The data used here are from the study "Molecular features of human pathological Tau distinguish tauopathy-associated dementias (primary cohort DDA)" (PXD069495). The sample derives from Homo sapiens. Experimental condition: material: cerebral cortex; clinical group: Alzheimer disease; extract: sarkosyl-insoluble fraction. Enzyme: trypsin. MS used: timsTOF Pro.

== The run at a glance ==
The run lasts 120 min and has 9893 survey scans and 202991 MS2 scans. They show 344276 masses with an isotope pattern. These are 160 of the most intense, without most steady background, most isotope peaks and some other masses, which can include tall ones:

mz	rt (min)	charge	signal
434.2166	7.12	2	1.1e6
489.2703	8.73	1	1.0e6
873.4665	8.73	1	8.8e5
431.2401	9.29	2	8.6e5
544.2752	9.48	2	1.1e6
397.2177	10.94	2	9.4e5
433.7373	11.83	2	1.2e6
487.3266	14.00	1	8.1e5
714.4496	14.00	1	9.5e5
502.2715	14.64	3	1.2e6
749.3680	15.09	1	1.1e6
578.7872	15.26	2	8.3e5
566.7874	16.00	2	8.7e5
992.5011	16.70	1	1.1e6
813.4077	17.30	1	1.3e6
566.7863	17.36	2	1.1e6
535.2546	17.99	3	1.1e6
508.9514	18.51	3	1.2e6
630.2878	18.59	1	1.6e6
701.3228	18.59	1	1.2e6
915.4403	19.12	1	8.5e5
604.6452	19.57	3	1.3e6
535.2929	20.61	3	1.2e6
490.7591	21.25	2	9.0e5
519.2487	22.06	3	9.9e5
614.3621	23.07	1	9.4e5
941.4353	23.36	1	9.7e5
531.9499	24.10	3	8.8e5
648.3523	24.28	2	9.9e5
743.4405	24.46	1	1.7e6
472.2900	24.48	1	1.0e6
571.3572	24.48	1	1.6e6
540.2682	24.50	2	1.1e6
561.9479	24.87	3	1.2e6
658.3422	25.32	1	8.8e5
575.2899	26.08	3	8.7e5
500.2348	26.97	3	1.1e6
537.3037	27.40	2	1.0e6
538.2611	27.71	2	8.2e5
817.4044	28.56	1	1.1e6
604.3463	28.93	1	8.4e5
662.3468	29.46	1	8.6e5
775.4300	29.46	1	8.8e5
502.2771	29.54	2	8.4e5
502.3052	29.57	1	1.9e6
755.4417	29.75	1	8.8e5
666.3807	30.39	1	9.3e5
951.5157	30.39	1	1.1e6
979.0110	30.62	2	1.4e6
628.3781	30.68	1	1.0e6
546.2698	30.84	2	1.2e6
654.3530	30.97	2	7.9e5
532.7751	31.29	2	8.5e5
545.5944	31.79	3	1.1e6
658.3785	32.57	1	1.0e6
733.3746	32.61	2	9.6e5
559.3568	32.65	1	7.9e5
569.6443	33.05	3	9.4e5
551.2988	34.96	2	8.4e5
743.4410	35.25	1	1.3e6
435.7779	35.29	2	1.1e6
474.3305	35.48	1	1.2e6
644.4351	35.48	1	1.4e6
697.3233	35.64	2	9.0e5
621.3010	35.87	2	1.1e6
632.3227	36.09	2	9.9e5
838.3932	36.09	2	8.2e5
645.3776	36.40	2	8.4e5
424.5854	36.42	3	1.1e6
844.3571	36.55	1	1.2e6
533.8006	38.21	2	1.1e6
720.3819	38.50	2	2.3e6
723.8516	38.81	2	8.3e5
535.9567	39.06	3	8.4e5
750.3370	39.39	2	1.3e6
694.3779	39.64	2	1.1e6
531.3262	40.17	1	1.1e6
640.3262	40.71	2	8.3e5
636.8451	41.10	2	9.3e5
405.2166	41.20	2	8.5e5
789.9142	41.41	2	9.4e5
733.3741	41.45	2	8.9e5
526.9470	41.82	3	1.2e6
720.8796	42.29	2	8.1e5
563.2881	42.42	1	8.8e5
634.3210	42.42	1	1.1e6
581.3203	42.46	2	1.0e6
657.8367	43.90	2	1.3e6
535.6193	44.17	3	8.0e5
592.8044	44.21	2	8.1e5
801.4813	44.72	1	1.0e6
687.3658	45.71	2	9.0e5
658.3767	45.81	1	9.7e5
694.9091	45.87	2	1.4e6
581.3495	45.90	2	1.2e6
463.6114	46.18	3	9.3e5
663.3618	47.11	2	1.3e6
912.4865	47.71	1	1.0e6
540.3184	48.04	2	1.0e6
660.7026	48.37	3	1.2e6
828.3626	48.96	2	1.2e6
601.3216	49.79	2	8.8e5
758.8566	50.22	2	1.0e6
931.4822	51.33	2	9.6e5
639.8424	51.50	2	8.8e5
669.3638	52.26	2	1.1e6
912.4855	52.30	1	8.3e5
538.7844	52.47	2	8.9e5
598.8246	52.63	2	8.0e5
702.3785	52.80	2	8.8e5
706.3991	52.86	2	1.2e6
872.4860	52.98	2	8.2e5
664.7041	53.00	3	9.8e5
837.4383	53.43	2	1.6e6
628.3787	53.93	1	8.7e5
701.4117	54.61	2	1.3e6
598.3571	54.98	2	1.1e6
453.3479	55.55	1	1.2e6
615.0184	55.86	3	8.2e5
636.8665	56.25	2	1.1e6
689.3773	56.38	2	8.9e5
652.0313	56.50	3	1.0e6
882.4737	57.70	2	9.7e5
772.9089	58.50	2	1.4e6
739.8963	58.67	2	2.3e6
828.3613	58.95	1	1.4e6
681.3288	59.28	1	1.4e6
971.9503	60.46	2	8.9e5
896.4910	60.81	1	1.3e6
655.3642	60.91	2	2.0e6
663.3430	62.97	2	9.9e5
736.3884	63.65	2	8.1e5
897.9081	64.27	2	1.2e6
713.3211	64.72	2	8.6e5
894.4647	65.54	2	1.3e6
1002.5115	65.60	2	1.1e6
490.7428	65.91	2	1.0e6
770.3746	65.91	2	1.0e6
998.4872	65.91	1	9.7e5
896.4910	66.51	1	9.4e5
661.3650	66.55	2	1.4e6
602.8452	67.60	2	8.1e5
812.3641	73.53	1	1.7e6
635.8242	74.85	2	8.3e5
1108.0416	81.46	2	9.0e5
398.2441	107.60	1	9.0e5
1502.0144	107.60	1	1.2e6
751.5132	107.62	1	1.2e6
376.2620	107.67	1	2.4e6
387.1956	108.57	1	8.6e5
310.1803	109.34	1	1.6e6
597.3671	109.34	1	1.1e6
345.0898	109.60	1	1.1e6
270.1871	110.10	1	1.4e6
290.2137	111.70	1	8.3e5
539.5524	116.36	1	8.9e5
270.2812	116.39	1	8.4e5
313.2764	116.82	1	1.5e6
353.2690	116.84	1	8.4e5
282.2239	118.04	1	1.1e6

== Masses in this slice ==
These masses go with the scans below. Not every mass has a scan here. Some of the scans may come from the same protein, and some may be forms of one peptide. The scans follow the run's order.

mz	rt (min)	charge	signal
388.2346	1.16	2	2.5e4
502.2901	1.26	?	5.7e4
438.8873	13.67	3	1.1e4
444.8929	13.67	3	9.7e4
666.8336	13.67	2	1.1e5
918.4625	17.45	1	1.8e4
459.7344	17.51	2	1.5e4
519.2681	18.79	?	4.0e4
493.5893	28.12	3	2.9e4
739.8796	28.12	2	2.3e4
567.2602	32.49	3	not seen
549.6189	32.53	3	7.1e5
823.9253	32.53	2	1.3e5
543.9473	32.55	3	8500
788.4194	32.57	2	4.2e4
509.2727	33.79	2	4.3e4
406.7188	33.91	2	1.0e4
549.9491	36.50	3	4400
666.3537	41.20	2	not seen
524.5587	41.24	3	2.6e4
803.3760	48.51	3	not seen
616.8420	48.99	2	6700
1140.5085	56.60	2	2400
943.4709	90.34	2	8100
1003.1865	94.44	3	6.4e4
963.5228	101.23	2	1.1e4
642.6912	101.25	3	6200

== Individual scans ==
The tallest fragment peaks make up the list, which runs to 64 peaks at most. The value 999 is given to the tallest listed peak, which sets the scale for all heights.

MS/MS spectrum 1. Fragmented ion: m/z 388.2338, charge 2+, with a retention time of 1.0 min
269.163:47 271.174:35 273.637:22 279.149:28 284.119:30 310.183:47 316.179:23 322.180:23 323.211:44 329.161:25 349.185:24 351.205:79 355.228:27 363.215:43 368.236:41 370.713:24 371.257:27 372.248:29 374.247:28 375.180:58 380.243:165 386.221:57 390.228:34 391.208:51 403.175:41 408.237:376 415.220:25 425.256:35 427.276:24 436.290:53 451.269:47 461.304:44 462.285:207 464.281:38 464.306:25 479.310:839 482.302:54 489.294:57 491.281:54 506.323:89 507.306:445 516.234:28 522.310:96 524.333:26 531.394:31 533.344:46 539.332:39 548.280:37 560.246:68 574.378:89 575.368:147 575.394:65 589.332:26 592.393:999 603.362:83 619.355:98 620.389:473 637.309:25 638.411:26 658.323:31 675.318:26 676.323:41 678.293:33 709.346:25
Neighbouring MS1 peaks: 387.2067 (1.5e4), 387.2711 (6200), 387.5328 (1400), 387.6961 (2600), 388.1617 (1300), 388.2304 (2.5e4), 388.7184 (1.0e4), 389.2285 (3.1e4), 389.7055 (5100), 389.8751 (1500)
Possible identities:
1. RPPGVLH, 99%
Fragment annotation: 269.163 is y2+, 310.183 is y6++, 351.205 is PPGV internal, 368.236 is y3+, 380.243 is a4+, 390.228 is b4-H2O+, 391.208 is b4-NH3+, 408.237 is b4+, 425.256 is y4+, 479.310 is a5+, 489.294 is b5-H2O+, 507.306 is b5+, 522.310 is y5+, 592.393 is a6+, 603.362 is b6-NH3+, 619.355 is y6+, 620.389 is b6+

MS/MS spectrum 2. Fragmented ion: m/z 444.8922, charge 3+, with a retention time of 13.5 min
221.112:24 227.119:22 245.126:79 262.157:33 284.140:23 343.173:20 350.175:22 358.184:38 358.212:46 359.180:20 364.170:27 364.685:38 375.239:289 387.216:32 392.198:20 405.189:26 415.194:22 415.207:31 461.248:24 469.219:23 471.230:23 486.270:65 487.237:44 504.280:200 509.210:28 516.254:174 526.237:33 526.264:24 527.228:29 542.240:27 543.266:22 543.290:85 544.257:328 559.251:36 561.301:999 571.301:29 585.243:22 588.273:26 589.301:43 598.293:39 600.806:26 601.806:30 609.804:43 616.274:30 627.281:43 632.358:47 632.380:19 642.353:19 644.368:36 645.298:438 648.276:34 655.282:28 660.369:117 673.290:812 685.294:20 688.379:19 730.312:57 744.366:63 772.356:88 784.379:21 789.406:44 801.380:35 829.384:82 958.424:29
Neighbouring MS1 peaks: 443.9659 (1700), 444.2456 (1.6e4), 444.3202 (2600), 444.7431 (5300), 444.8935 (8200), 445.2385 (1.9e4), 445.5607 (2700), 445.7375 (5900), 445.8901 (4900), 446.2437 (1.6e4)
Possible identities:
1. GGSRGEEVGELSR, 99%
Fragment annotation: 245.126 is y2-NH3+, 343.173 is RGE internal, 358.184 is b4+, 358.212 is y3-NH3+, 375.239 is y3+, 415.194 is b9++, 415.207 is b5+, 486.270 is y4-H2O+, 504.280 is y4+, 516.254 is a6+, 526.237 is b6-H2O+, 527.228 is b6-NH3+, 543.290 is y5-H2O+, 544.257 is b6+, 561.301 is y5+, 600.806 is y11-H2O++, 609.804 is y11++, 642.353 is y6-H2O+, 645.298 is a7+, 655.282 is b7-H2O+, 660.369 is y6+, 673.290 is b7+, 744.366 is a8+, 772.356 is b8+, 789.406 is y7+, 829.384 is b9+, 958.424 is b10+

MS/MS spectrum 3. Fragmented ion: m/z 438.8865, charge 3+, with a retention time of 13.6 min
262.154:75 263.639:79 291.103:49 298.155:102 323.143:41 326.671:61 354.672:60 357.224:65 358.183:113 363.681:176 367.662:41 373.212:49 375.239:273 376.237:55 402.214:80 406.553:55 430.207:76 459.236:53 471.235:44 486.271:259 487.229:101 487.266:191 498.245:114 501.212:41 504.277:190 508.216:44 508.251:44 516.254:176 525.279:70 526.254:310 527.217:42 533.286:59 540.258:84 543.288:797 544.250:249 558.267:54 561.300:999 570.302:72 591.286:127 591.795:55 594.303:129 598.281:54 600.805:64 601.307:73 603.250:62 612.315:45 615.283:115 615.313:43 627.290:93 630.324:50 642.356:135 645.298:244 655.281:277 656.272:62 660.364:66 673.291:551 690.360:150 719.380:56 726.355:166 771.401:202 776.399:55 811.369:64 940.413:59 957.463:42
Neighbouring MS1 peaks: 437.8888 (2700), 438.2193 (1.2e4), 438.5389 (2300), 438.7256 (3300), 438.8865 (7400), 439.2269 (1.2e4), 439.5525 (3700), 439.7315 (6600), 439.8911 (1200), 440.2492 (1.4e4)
Relative to scan 2, this peptide measures about 18.02 Da lighter. Recurring here: scan 2's b4+, b6+, b7+ and y3+. Moved by the same mass: that scan's b10+ to 940.413, y4+ to 486.271, y5+ to 543.288, y6+ to 642.356, y7+ to 771.401.
Possible identities:
1. GGSRGEEVGE(-18.01)LSR, 60%
2. GGSRGEE(-18.01)VGELSR, 5%
The peaks do not settle the modification site.
Fragment annotation (top candidate): 262.154 is y2+, 263.639 is y5-NH3++, 357.224 is y3-H2O+, 358.183 is b4+, 375.239 is y3+, 430.207 is SRGE internal, 486.271 is y4+, 516.254 is a6+, 525.279 is y5-H2O+, 526.254 is y5-NH3+, 527.217 is b6-NH3+, 543.288 is y5+, 544.250 is b6+, 591.795 is y11-H2O++, 600.805 is y11++, 601.307 is y11++ isotope, 642.356 is y6+, 645.298 is a7+, 655.281 is b7-H2O+, 656.272 is b7-NH3+, 673.291 is b7+, 771.401 is y7+, 811.369 is b9-H2O+, 940.413 is b10+, 957.463 is y9+

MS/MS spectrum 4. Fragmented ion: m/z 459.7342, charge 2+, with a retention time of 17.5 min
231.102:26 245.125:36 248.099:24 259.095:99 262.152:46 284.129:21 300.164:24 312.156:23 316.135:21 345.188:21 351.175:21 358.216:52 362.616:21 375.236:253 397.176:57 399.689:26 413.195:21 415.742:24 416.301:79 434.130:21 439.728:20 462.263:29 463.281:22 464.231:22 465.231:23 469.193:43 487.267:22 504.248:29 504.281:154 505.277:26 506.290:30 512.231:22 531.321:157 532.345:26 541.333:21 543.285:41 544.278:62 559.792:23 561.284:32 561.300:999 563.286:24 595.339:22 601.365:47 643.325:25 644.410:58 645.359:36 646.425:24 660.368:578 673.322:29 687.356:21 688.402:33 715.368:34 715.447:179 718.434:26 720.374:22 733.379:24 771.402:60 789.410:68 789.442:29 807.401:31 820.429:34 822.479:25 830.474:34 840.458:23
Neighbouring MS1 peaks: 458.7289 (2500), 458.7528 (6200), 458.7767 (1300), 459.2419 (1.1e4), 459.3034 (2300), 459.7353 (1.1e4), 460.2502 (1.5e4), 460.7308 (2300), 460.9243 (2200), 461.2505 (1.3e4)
Compared with scan 2, the neutral mass is about 414.20 Da lighter. Recurring here: scan 2's y3+, y4+, y5+, y6+ and y7+. Moved by the same mass: that scan's b7+ to 259.095 (b2+ here).
Possible identities:
1. EEVGELSR, 99%
Fragment annotation: 245.125 is y2-NH3+, 259.095 is b2+, 262.152 is y2+, 375.236 is y3+, 397.176 is b4-H2O+, 504.281 is y4+, 543.285 is y5-H2O+, 544.278 is y5-NH3+, 561.300 is y5+, 660.368 is y6+, 771.402 is y7-H2O+, 789.410 is y7+

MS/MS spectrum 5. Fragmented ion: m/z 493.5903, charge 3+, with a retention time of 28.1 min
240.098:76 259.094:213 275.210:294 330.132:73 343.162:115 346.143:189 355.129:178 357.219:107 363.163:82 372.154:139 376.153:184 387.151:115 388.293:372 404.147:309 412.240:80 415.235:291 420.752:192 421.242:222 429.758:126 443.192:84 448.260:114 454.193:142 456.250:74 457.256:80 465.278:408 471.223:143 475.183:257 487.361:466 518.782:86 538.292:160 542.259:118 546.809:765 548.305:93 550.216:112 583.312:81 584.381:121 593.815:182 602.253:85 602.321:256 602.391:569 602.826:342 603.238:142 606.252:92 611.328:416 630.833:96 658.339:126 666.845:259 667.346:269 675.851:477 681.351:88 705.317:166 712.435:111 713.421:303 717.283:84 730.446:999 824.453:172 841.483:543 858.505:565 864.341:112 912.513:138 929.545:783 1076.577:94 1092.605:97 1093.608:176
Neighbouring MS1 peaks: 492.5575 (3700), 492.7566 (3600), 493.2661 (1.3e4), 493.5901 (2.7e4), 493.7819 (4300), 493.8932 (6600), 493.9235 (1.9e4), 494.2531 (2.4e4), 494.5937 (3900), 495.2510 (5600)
Possible identities:
1. GAEEYAQQDVLKK, 99%
Fragment annotation: 240.098 is b3-H2O+, 259.094 is EE internal, 275.210 is y2+, 330.132 is AEE internal, 343.162 is QDV internal, 357.219 is y6-NH3++, 372.154 is QQD internal, 387.151 is b4+, 388.293 is y3+, 420.752 is y7-H2O++, 421.242 is y7-NH3++, 429.758 is y7++, 443.192 is AQQD internal, 456.250 is QDVL internal, 465.278 is y8++, 471.223 is QQDV internal, 487.361 is y4+, 538.292 is y9-NH3++, 546.809 is y9++, 550.216 is b5+, 584.381 is y5-H2O+, 602.321 is y10-H2O++, 602.391 is y5+, 602.826 is y10-H2O++ isotope, 603.238 is b6-H2O+, 611.328 is y10++, 666.845 is y11-H2O++, 667.346 is y11-NH3++, 675.851 is y11++, 712.435 is y6-H2O+, 713.421 is y6-NH3+, 730.446 is y6+, 841.483 is y7-NH3+, 858.505 is y7+, 912.513 is y8-NH3+, 929.545 is y8+, 1092.605 is y9+

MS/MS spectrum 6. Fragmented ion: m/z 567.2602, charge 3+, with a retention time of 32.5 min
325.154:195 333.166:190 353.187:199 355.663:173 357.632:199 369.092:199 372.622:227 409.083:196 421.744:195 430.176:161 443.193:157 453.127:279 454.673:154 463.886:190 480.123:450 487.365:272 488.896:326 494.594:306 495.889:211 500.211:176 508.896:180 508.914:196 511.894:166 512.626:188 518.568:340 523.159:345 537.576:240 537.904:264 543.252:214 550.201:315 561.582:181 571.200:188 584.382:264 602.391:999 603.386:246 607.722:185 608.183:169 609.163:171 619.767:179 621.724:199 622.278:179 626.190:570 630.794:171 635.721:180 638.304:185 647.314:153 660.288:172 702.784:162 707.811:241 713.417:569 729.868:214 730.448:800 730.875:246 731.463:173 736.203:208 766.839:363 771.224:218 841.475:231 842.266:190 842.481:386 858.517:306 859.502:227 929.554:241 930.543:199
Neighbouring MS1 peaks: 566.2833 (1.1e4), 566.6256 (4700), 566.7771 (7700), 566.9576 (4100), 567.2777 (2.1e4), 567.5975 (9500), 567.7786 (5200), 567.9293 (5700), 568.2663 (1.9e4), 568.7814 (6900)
Possible identities:
1. APGAEEYAQQDVLKK plus an iron(III) ion in place of three protons (+52.911 Da), site not determined, 40%
Fragment annotation: 443.193 is AQQD internal, 487.365 is y4+, 561.582 is p-NH3+++, 584.382 is y5-H2O+, 602.391 is y5+, 713.417 is y6-NH3+, 730.448 is y6+, 771.224 is b7+, 841.475 is y7-NH3+, 842.266 is b8+, 858.517 is y7+, 929.554 is y8+

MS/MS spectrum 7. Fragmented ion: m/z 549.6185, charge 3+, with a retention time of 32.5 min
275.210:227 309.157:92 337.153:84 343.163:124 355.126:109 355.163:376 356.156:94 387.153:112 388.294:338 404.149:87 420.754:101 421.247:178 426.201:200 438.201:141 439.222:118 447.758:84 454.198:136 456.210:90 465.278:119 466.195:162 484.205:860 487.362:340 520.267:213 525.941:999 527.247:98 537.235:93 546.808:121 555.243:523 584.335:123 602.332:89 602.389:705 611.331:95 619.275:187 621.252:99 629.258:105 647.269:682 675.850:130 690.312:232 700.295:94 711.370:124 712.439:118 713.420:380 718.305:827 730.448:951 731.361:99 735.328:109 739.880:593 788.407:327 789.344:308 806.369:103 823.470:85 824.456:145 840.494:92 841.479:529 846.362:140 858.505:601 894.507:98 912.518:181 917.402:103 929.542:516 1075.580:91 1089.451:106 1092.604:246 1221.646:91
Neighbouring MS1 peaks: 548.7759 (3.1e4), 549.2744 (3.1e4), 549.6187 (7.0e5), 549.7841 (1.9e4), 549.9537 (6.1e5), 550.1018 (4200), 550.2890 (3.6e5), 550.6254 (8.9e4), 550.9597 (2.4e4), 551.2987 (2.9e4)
Compared with scan 5, this peptide measures about 168.08 Da heavier. The peaks in common include scan 5's y6+, y7+, y8+, y8++, y9+, y9++, y10++ and y11++. Shifted by that mass: scan 5's b4+ to 555.243 (b6+ here), b5+ to 718.305 (b7+ here).
Possible identities:
1. APGAEEYAQQDVLKK, 99%
Fragment annotation: 275.210 is y2+, 343.163 is QDV internal, 355.163 is PGAE internal, 387.153 is GAEE internal, 388.294 is y3+, 420.754 is y7-H2O++, 421.247 is y7-NH3++, 426.201 is b5+, 465.278 is y8++, 484.205 is PGAEE internal, 487.362 is y4+, 525.941 is y14+++, 527.247 is a6+, 537.235 is b6-H2O+, 546.808 is y9++, 555.243 is b6+, 602.389 is y5+, 611.331 is y10++, 647.269 is PGAEEY internal, 675.850 is y11++, 690.312 is a7+, 700.295 is b7-H2O+, 711.370 is y12++, 712.439 is y6-H2O+, 713.420 is y6-NH3+, 718.305 is b7+, 730.448 is y6+, 731.361 is y13-NH3++, 739.880 is y13++, 788.407 is y14++, 789.344 is b8+, 840.494 is y7-H2O+, 841.479 is y7-NH3+, 858.505 is y7+, 912.518 is y8-NH3+, 917.402 is b9+, 929.542 is y8+, 1075.580 is y9-NH3+, 1092.604 is y9+, 1221.646 is y10+

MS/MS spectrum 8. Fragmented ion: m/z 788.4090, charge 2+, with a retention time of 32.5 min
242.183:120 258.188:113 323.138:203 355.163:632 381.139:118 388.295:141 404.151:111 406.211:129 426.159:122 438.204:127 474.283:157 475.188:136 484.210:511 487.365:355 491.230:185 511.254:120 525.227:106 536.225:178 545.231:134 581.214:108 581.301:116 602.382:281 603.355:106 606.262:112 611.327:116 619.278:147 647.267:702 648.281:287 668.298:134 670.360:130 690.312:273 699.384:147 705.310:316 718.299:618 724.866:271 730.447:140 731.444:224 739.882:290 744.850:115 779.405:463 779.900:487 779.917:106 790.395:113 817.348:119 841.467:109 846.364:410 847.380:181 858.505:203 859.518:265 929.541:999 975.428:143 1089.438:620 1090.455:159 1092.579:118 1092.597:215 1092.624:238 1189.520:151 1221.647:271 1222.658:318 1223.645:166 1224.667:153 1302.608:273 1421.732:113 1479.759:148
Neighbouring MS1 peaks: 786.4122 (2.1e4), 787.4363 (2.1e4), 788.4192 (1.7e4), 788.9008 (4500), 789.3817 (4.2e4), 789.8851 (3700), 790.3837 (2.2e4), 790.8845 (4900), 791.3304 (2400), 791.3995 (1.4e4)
Against scan 7, this peptide measures about 71.03 Da lighter. Recurring here: that scan's y5+, y6+, y7+, y8+, y9+, y10+, y10++ and y13++. Moved by the same mass: that scan's b5+ to 355.163 (b4+ here), b6+ to 484.210 (b5+ here), b7+ to 647.267 (b6+ here), b8+ to 718.299 (b7+ here), b9+ to 846.364 (b8+ here).
Possible identities:
1. PGAEEYAQQDVLKK, 99%
Fragment annotation: 355.163 is b4+, 388.295 is y3+, 484.210 is b5+, 487.365 is y4+, 602.382 is y5+, 611.327 is y10++, 647.267 is b6+, 690.312 is a7+, 718.299 is b7+, 730.447 is y6+, 739.882 is y13++, 779.405 is p-H2O++, 779.900 is p-NH3++, 841.467 is y7-NH3+, 846.364 is b8+, 858.505 is y7+, 929.541 is y8+, 1089.438 is b10+, 1092.597 is y9+, 1221.647 is y10+, 1222.658 is y10+ isotope, 1421.732 is y12+

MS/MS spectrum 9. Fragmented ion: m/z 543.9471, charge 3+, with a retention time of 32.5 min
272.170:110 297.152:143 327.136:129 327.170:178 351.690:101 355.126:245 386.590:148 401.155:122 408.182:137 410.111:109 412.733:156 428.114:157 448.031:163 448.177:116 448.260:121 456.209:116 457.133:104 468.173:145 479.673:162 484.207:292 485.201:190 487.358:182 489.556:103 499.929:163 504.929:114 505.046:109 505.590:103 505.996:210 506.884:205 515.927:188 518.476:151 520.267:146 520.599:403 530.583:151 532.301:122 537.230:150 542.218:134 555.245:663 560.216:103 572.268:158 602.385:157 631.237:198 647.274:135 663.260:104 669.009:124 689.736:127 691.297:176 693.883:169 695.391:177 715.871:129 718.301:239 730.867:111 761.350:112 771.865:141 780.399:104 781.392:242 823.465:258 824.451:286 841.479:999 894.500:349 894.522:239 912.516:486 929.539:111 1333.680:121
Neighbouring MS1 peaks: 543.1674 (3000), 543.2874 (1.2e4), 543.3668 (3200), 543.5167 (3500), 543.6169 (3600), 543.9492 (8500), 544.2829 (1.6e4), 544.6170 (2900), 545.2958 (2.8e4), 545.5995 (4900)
Possible identities:
1. APGAEEYAQ(-17.03)QDVLKK, 20%
2. APGAEEYAQQ(-17.03)DVLKK, 20%
The peaks do not settle the modification site.
Fragment annotation (top candidate): 297.152 is b4+, 355.126 is Q(-17.03)QD internal, 408.182 is b5-H2O+, 412.733 is y7-NH3++, 484.207 is PGAEE internal, 487.358 is y4+, 537.230 is b6-H2O+, 555.245 is b6+, 602.385 is y5+, 718.301 is b7+, 823.465 is y7-H2O+, 824.451 is y7-NH3+, 841.479 is y7+, 894.500 is y8-H2O+, 912.516 is y8+, 1333.680 is y11+

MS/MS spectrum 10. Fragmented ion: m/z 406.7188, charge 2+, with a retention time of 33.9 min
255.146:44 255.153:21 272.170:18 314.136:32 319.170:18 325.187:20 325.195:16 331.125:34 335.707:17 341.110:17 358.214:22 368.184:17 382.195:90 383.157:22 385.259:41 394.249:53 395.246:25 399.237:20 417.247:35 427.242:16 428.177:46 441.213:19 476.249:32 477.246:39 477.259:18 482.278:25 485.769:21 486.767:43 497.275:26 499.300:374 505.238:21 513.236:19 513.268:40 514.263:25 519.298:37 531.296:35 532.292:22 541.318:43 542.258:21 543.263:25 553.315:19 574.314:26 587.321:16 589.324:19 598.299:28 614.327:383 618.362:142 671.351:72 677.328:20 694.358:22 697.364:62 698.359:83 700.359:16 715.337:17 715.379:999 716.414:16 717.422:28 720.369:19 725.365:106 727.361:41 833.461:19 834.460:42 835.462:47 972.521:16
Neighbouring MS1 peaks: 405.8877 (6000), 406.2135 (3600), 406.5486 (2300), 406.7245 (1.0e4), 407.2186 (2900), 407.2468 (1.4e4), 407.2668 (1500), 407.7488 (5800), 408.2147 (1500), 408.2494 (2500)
Possible identities:
1. PTDNLPR, 99%
Fragment annotation: 255.146 is y2-NH3+, 272.170 is y2+, 314.136 is b3+, 325.187 is NLP internal, 331.125 is TDN internal, 385.259 is y3+, 428.177 is b4+, 482.278 is y4-NH3+, 499.300 is y4+, 614.327 is y5+, 697.364 is y6-H2O+, 698.359 is y6-NH3+, 715.379 is y6+

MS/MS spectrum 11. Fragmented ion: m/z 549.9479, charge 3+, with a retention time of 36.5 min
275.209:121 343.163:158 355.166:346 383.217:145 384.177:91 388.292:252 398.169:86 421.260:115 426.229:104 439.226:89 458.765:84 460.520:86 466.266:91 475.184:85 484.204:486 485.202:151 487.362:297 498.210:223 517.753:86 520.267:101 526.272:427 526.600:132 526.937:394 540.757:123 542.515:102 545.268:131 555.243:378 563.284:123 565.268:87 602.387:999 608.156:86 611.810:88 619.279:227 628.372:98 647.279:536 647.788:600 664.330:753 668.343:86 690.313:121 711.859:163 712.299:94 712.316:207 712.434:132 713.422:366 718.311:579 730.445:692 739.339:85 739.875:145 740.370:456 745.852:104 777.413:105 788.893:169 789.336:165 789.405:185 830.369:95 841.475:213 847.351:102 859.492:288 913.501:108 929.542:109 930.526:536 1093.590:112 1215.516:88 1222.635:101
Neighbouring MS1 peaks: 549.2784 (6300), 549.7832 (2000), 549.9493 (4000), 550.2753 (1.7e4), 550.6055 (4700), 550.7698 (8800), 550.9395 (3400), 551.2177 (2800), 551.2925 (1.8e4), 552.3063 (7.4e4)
Relative to scan 7, this peptide measures about 0.99 Da heavier. Shared peaks include that scan's b6+, b7+, b8+, y2+, y3+, y4+, y5+ and y6+. Shifted by that mass, divided by the ion's charge: scan 7's y7+ to 859.492, y8+ to 930.526, y9+ to 1093.590, y10+ to 1222.635, y12++ to 711.859.
Possible identities:
1. APGAEEYAQ(+0.98)QDVLKK, 99%
Fragment annotation: 275.209 is y2+, 343.163 is QDV internal, 388.292 is y3+, 484.204 is PGAEE internal, 487.362 is y4+, 555.243 is b6+, 602.387 is y5+, 611.810 is y10++, 690.313 is a7+, 711.859 is y12++, 712.434 is y6-H2O+, 713.422 is y6-NH3+, 718.311 is b7+, 730.445 is y6+, 740.370 is y13++, 788.893 is y14++, 789.336 is b8+, 841.475 is y7-H2O+, 859.492 is y7+, 913.501 is y8-NH3+, 930.526 is y8+, 1093.590 is y9+, 1222.635 is y10+

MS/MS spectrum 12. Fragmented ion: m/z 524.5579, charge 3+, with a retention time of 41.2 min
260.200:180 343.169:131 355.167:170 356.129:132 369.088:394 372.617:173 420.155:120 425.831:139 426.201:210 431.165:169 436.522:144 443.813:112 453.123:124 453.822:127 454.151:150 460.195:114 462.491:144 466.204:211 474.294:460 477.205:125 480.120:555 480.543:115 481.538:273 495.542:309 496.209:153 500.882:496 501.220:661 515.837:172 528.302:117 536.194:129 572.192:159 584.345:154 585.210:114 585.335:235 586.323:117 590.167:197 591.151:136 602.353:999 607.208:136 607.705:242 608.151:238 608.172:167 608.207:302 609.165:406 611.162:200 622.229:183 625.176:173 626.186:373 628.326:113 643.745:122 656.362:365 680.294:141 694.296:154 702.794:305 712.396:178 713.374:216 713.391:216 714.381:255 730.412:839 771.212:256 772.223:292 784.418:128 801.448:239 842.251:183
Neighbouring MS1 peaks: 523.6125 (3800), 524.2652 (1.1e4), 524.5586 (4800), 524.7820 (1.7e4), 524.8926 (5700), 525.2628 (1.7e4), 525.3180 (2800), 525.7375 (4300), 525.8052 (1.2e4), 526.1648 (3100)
Possible identities:
1. APGAEEYAQQDVLK + an iron(III) ion in place of three protons (+52.911 Da) (site open), 90%
Fragment annotation: 260.200 is y2+, 426.201 is b5+, 474.294 is y4+, 500.882 is y13+++, 501.220 is y13+++ isotope, 584.345 is y5-H2O+, 585.335 is y5-NH3+, 602.353 is y5+, 608.151 is b6+, 712.396 is y6-H2O+, 713.391 is y6-NH3+, 730.412 is y6+, 771.212 is b7+, 784.418 is y7-NH3+, 801.448 is y7+, 842.251 is b8+

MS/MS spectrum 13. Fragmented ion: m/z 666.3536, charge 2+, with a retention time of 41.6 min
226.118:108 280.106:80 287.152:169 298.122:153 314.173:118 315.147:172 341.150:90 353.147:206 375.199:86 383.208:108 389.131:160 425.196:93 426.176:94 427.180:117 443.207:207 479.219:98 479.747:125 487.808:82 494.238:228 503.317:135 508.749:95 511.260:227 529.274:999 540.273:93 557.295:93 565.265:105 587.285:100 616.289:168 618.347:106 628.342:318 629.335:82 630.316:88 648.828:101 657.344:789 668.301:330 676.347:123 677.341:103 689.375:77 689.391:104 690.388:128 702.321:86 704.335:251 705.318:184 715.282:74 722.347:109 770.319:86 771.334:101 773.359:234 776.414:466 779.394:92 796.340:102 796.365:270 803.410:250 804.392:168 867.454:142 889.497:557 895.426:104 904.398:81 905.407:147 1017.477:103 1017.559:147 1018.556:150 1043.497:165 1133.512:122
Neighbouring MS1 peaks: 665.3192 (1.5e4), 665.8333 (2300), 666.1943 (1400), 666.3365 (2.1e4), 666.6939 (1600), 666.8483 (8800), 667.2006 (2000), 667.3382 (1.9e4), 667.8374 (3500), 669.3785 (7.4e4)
Possible identities:
1. QWQLSADDLKK, 99%
Fragment annotation: 287.152 is a2+, 298.122 is b2-NH3+, 315.147 is b2+, 389.131 is SADD internal, 425.196 is b3-H2O+, 426.176 is b3-NH3+, 443.207 is b3+, 503.317 is y4+, 618.347 is y5+, 657.344 is p-H2O++, 689.375 is y6+, 776.414 is y7+, 889.497 is y8+, 1017.559 is y9+, 1018.556 is y9+ isotope

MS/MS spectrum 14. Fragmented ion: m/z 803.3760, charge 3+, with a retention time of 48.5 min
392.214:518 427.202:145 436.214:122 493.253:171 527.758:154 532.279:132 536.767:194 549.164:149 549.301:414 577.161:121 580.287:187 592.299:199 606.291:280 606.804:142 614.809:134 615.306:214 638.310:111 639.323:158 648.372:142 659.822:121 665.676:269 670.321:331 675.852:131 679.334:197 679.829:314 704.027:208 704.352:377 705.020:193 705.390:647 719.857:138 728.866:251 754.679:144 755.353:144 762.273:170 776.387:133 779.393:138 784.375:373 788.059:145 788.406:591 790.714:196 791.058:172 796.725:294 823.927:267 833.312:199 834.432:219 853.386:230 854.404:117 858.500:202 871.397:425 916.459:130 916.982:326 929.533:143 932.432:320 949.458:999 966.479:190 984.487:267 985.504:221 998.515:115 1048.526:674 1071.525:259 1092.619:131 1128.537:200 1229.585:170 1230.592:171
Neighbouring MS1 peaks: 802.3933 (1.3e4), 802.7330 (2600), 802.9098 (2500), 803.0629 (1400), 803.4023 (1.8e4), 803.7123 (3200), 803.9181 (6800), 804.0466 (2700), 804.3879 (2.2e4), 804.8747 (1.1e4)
Possible identities:
1. FC(+47.98)DYGKAPGAEEYAQQDVLKK, 35%
Fragment annotation: 549.164 is a4+, 577.161 is b4+, 665.676 is y18+++, 675.852 is y11++, 762.273 is b6+, 779.393 is y14-H2O++, 788.406 is y14++, 823.927 is y15++, 833.312 is b7+, 858.500 is y7+, 929.533 is y8+, 1092.619 is y9+

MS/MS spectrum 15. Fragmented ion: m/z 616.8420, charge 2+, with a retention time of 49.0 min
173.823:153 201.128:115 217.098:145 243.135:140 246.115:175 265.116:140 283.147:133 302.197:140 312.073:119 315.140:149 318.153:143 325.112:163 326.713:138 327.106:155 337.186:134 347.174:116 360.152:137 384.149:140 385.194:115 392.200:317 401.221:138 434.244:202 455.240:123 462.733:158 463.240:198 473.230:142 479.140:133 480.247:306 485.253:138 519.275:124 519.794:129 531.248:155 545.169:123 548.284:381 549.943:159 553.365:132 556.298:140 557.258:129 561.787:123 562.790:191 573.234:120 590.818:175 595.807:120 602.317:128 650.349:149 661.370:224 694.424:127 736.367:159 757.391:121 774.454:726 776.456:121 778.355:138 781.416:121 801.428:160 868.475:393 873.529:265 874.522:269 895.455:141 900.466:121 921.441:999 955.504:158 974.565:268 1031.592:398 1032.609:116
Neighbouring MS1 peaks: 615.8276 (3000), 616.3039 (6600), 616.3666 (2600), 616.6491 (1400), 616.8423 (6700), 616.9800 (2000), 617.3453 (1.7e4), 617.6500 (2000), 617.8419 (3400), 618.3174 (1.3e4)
Possible identities:
1. NSGTVILNLC(+71.04)K, 99%
Fragment annotation: 360.152 is b4+, 434.244 is y3+, 548.284 is y4+, 661.370 is y5+, 774.454 is y6+, 781.416 is b8-H2O+, 873.529 is y7+, 974.565 is y8+, 1031.592 is y9+

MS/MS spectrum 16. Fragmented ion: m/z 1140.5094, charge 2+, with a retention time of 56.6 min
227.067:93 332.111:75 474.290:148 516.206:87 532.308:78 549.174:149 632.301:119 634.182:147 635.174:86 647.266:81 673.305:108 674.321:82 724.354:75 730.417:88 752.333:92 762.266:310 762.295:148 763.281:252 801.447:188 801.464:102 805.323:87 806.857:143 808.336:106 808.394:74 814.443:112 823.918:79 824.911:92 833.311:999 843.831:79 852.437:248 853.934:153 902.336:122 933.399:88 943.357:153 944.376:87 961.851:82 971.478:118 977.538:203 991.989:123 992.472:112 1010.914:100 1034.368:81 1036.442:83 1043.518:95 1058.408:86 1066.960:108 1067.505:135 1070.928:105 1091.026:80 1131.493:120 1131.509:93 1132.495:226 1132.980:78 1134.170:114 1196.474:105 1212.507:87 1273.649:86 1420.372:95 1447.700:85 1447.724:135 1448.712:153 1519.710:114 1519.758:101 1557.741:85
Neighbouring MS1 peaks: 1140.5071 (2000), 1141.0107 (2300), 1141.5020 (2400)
Relative to scan 12, this peptide measures about 708.35 Da heavier. Recurring here: scan 12's y4+, y6+ and y7+.
Possible identities:
1. FC(+47.98)DYGKAPGAEEYAQQDVLK, 85%
Fragment annotation: 474.290 is y4+, 634.182 is b5+, 647.266 is PGAEEY internal, 724.354 is y13++, 730.417 is y6+, 762.266 is b6+, 801.447 is y7+, 823.918 is y15++, 833.311 is b7+, 852.437 is y16++, 1010.914 is b18++, 1058.408 is b10+, 1066.960 is y19++, 1131.509 is p-H2O++, 1447.700 is y13+

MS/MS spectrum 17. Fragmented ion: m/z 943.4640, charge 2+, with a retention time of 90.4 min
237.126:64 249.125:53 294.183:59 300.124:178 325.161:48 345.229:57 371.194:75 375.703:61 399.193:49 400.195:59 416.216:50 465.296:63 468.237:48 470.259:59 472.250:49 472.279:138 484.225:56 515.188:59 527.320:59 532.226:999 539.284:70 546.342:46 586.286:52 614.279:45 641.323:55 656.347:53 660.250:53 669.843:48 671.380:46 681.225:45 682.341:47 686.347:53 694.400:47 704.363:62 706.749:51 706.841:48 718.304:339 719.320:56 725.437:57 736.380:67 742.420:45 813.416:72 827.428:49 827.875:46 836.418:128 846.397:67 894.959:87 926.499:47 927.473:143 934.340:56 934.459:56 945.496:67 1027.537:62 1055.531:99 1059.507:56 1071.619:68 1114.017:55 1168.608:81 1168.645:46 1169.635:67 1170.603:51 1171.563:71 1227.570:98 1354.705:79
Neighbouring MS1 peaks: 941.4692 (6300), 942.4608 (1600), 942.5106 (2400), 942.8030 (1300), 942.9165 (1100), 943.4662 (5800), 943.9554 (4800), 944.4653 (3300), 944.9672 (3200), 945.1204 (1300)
Possible identities:
1. VELSEQQLQLWPSDVD, 65%
Fragment annotation: 532.226 is y5+, 686.347 is b6+, 718.304 is y6+, 927.473 is b8+, 934.459 is p-H2O++, 1027.537 is a9+, 1055.531 is b9+, 1168.608 is b10+, 1354.705 is b11+

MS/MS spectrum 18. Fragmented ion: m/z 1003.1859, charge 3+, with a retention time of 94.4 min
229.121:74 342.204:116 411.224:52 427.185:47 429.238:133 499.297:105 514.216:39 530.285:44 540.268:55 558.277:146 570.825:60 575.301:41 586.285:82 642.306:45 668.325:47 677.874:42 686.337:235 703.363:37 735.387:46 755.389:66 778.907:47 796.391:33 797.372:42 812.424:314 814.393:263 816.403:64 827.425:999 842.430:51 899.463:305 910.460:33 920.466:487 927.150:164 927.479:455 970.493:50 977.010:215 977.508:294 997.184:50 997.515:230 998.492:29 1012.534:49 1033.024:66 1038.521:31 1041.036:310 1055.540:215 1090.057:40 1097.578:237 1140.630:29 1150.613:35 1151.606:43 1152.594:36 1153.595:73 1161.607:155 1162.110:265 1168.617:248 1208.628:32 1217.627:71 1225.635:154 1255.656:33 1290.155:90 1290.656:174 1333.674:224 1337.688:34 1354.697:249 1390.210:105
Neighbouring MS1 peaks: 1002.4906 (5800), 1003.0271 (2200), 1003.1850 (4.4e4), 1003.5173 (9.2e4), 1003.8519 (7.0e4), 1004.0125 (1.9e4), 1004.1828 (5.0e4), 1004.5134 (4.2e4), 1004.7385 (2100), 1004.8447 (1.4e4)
Possible identities:
1. VELSEQQLQLWPSDVDKLSPTDNLPR, 99%
Fragment annotation: 229.121 is b2+, 342.204 is b3+, 411.224 is b4-H2O+, 429.238 is b4+, 499.297 is y4+, 514.216 is PSDVD internal, 530.285 is a5+, 540.268 is b5-H2O+, 558.277 is b5+, 570.825 is y10++, 642.306 is PSDVDK internal, 668.325 is b6-H2O+, 677.874 is y12++, 686.337 is b6+, 735.387 is y13++, 778.907 is y14++, 796.391 is b7-H2O+, 797.372 is b7-NH3+, 812.424 is y7+, 814.393 is b7+, 827.425 is y15++, 899.463 is y8+, 910.460 is b8-NH3+, 920.466 is y16++, 927.150 is y24+++, 927.479 is b8+, 977.010 is y17++, 977.508 is y17++ isotope, 997.184 is p-H2O+++, 997.515 is p-NH3+++, 998.492 is b17++, 1012.534 is y9+, 1038.521 is b9-NH3+, 1041.036 is y18++, 1055.540 is b9+, 1090.057 is b19-NH3++, 1097.578 is y19++, 1140.630 is y10+, 1150.613 is b10-H2O+, 1151.606 is b10-NH3+, 1152.594 is y20-H2O++, 1161.607 is y20++, 1162.110 is y20++ isotope, 1168.617 is b10+, 1225.635 is y21++, 1255.656 is y11+, 1290.155 is y22++, 1290.656 is y22++ isotope, 1333.674 is y23++, 1337.688 is b11-NH3+, 1354.697 is b11+, 1390.210 is y24++

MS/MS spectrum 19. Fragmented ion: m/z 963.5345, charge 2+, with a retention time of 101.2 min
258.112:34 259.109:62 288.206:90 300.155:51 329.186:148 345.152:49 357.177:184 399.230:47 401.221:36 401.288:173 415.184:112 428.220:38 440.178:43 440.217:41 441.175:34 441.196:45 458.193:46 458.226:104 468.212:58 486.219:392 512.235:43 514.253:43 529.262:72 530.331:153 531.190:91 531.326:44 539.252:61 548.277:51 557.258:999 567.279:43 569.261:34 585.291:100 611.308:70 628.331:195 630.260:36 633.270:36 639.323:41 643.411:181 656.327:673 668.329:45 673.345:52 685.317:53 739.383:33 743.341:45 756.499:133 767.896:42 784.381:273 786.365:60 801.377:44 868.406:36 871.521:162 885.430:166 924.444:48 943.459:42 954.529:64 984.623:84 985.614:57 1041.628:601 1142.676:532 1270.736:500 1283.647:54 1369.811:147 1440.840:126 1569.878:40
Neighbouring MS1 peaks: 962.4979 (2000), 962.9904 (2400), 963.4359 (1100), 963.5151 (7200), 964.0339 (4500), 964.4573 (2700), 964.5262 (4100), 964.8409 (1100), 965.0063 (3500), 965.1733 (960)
Possible identities:
1. AADVEAVQTGLDLLEILR, 99%
Fragment annotation: 258.112 is b3+, 288.206 is y2+, 300.155 is VEA internal, 357.177 is b4+, 401.288 is y3+, 415.184 is ADVE internal, 458.226 is a5+, 468.212 is b5-H2O+, 486.219 is b5+, 529.262 is a6+, 530.331 is y4+, 539.252 is b6-H2O+, 557.258 is b6+, 628.331 is a7+, 643.411 is y5+, 656.327 is b7+, 756.499 is y6+, 784.381 is b8+, 868.406 is b9-NH3+, 871.521 is y7+, 885.430 is b9+, 924.444 is b10-H2O+, 954.529 is p-H2O++, 1041.628 is y9+, 1142.676 is y10+, 1270.736 is y11+, 1283.647 is b13+, 1369.811 is y12+, 1440.840 is y13+, 1569.878 is y14+

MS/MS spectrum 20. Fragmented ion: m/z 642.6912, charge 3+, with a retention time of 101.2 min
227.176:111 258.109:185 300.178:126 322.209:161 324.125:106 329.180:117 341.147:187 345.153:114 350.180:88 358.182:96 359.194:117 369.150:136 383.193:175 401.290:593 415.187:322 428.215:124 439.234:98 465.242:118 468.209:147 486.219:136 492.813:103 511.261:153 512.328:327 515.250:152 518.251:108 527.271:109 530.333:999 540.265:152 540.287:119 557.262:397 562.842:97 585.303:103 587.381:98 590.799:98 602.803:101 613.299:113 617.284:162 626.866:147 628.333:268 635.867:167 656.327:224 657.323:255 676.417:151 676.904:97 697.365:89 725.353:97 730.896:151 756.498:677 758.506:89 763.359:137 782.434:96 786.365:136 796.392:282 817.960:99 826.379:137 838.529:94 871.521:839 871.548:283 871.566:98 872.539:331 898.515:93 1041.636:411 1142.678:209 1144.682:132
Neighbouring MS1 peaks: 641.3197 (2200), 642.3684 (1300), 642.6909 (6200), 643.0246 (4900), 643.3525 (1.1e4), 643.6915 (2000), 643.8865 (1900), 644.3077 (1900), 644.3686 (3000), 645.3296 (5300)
Same neutral mass as scan 19, in a different charge state and at about the same time. Recurring here: that scan's b6+, b7+, y3+, y4+, y6+, y7+, y9+ and y10+.
Possible identities:
1. AADVEAVQTGLDLLEILR, 99%
Fragment annotation: 227.176 is LL internal, 258.109 is b3+, 322.209 is y5++, 401.290 is y3+, 415.187 is ADVE internal, 428.215 is EAVQ internal, 468.209 is b5-H2O+, 486.219 is b5+, 492.813 is y8++, 512.328 is y4-H2O+, 530.333 is y4+, 557.262 is b6+, 562.842 is y10-H2O++, 626.866 is y11-H2O++, 628.333 is a7+, 635.867 is y11++, 656.327 is b7+, 676.904 is y12-NH3++, 756.498 is y6+, 871.521 is y7+, 1041.636 is y9+, 1142.678 is y10+

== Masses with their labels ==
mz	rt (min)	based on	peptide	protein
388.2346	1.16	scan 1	RPPGVLH	CNP
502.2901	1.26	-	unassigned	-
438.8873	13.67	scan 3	GGSRGEEVGE(-18.01)LSR (uncertain)	CNP, if the peptide is right
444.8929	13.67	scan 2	GGSRGEEVGELSR	CNP
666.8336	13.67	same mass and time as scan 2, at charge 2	GGSRGEEVGELSR	CNP
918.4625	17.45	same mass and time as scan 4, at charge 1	EEVGELSR	CNP
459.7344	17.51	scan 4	EEVGELSR	CNP
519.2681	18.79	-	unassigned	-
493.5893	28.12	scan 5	GAEEYAQQDVLKK	CNP
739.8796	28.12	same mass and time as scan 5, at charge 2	GAEEYAQQDVLKK	CNP
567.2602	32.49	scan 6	APGAEEYAQQDVLKK and an iron(III) ion in place of three protons (+52.911 Da), position not fixed by the fragments (only a guess)	CNP, if the peptide is right
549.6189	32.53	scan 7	APGAEEYAQQDVLKK	CNP
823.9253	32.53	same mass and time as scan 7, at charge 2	APGAEEYAQQDVLKK	CNP
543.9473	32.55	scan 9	APGAEEYAQ(-17.03)QDVLKK (only a guess)	CNP, if the peptide is right
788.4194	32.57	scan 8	PGAEEYAQQDVLKK	CNP
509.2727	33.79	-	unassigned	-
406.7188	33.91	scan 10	PTDNLPR	CNP
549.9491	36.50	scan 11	APGAEEYAQ(+0.98)QDVLKK	CNP
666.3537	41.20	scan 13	QWQLSADDLKK	CNP
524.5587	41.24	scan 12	APGAEEYAQQDVLK + an iron(III) ion in place of three protons (+52.911 Da) (site open)	CNP
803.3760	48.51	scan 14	FC(+47.98)DYGKAPGAEEYAQQDVLKK (only a guess)	CNP, if the peptide is right
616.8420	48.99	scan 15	NSGTVILNLC(+71.04)K	CPNE4
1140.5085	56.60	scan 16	FC(+47.98)DYGKAPGAEEYAQQDVLK	CNP
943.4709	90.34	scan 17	VELSEQQLQLWPSDVD (uncertain)	CNP, if the peptide is right
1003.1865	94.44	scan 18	VELSEQQLQLWPSDVDKLSPTDNLPR	CNP
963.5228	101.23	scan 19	AADVEAVQTGLDLLEILR	CNP
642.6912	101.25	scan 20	AADVEAVQTGLDLLEILR	CNP

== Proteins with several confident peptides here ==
- Scans 1, 2, 4, 5, 7, 8, 10, 11, 12, 13, 16, 18, 19 and 20: 12 peptides of 2',3'-cyclic-nucleotide 3'-phosphodiesterase (CNP, P09543). These scans cover residues 166-176, 245-251, 256-276, 300-325, 336-353 and 357-369 of its 421 residues. Scans 3, 6, 9, 14 and 17 may belong here too.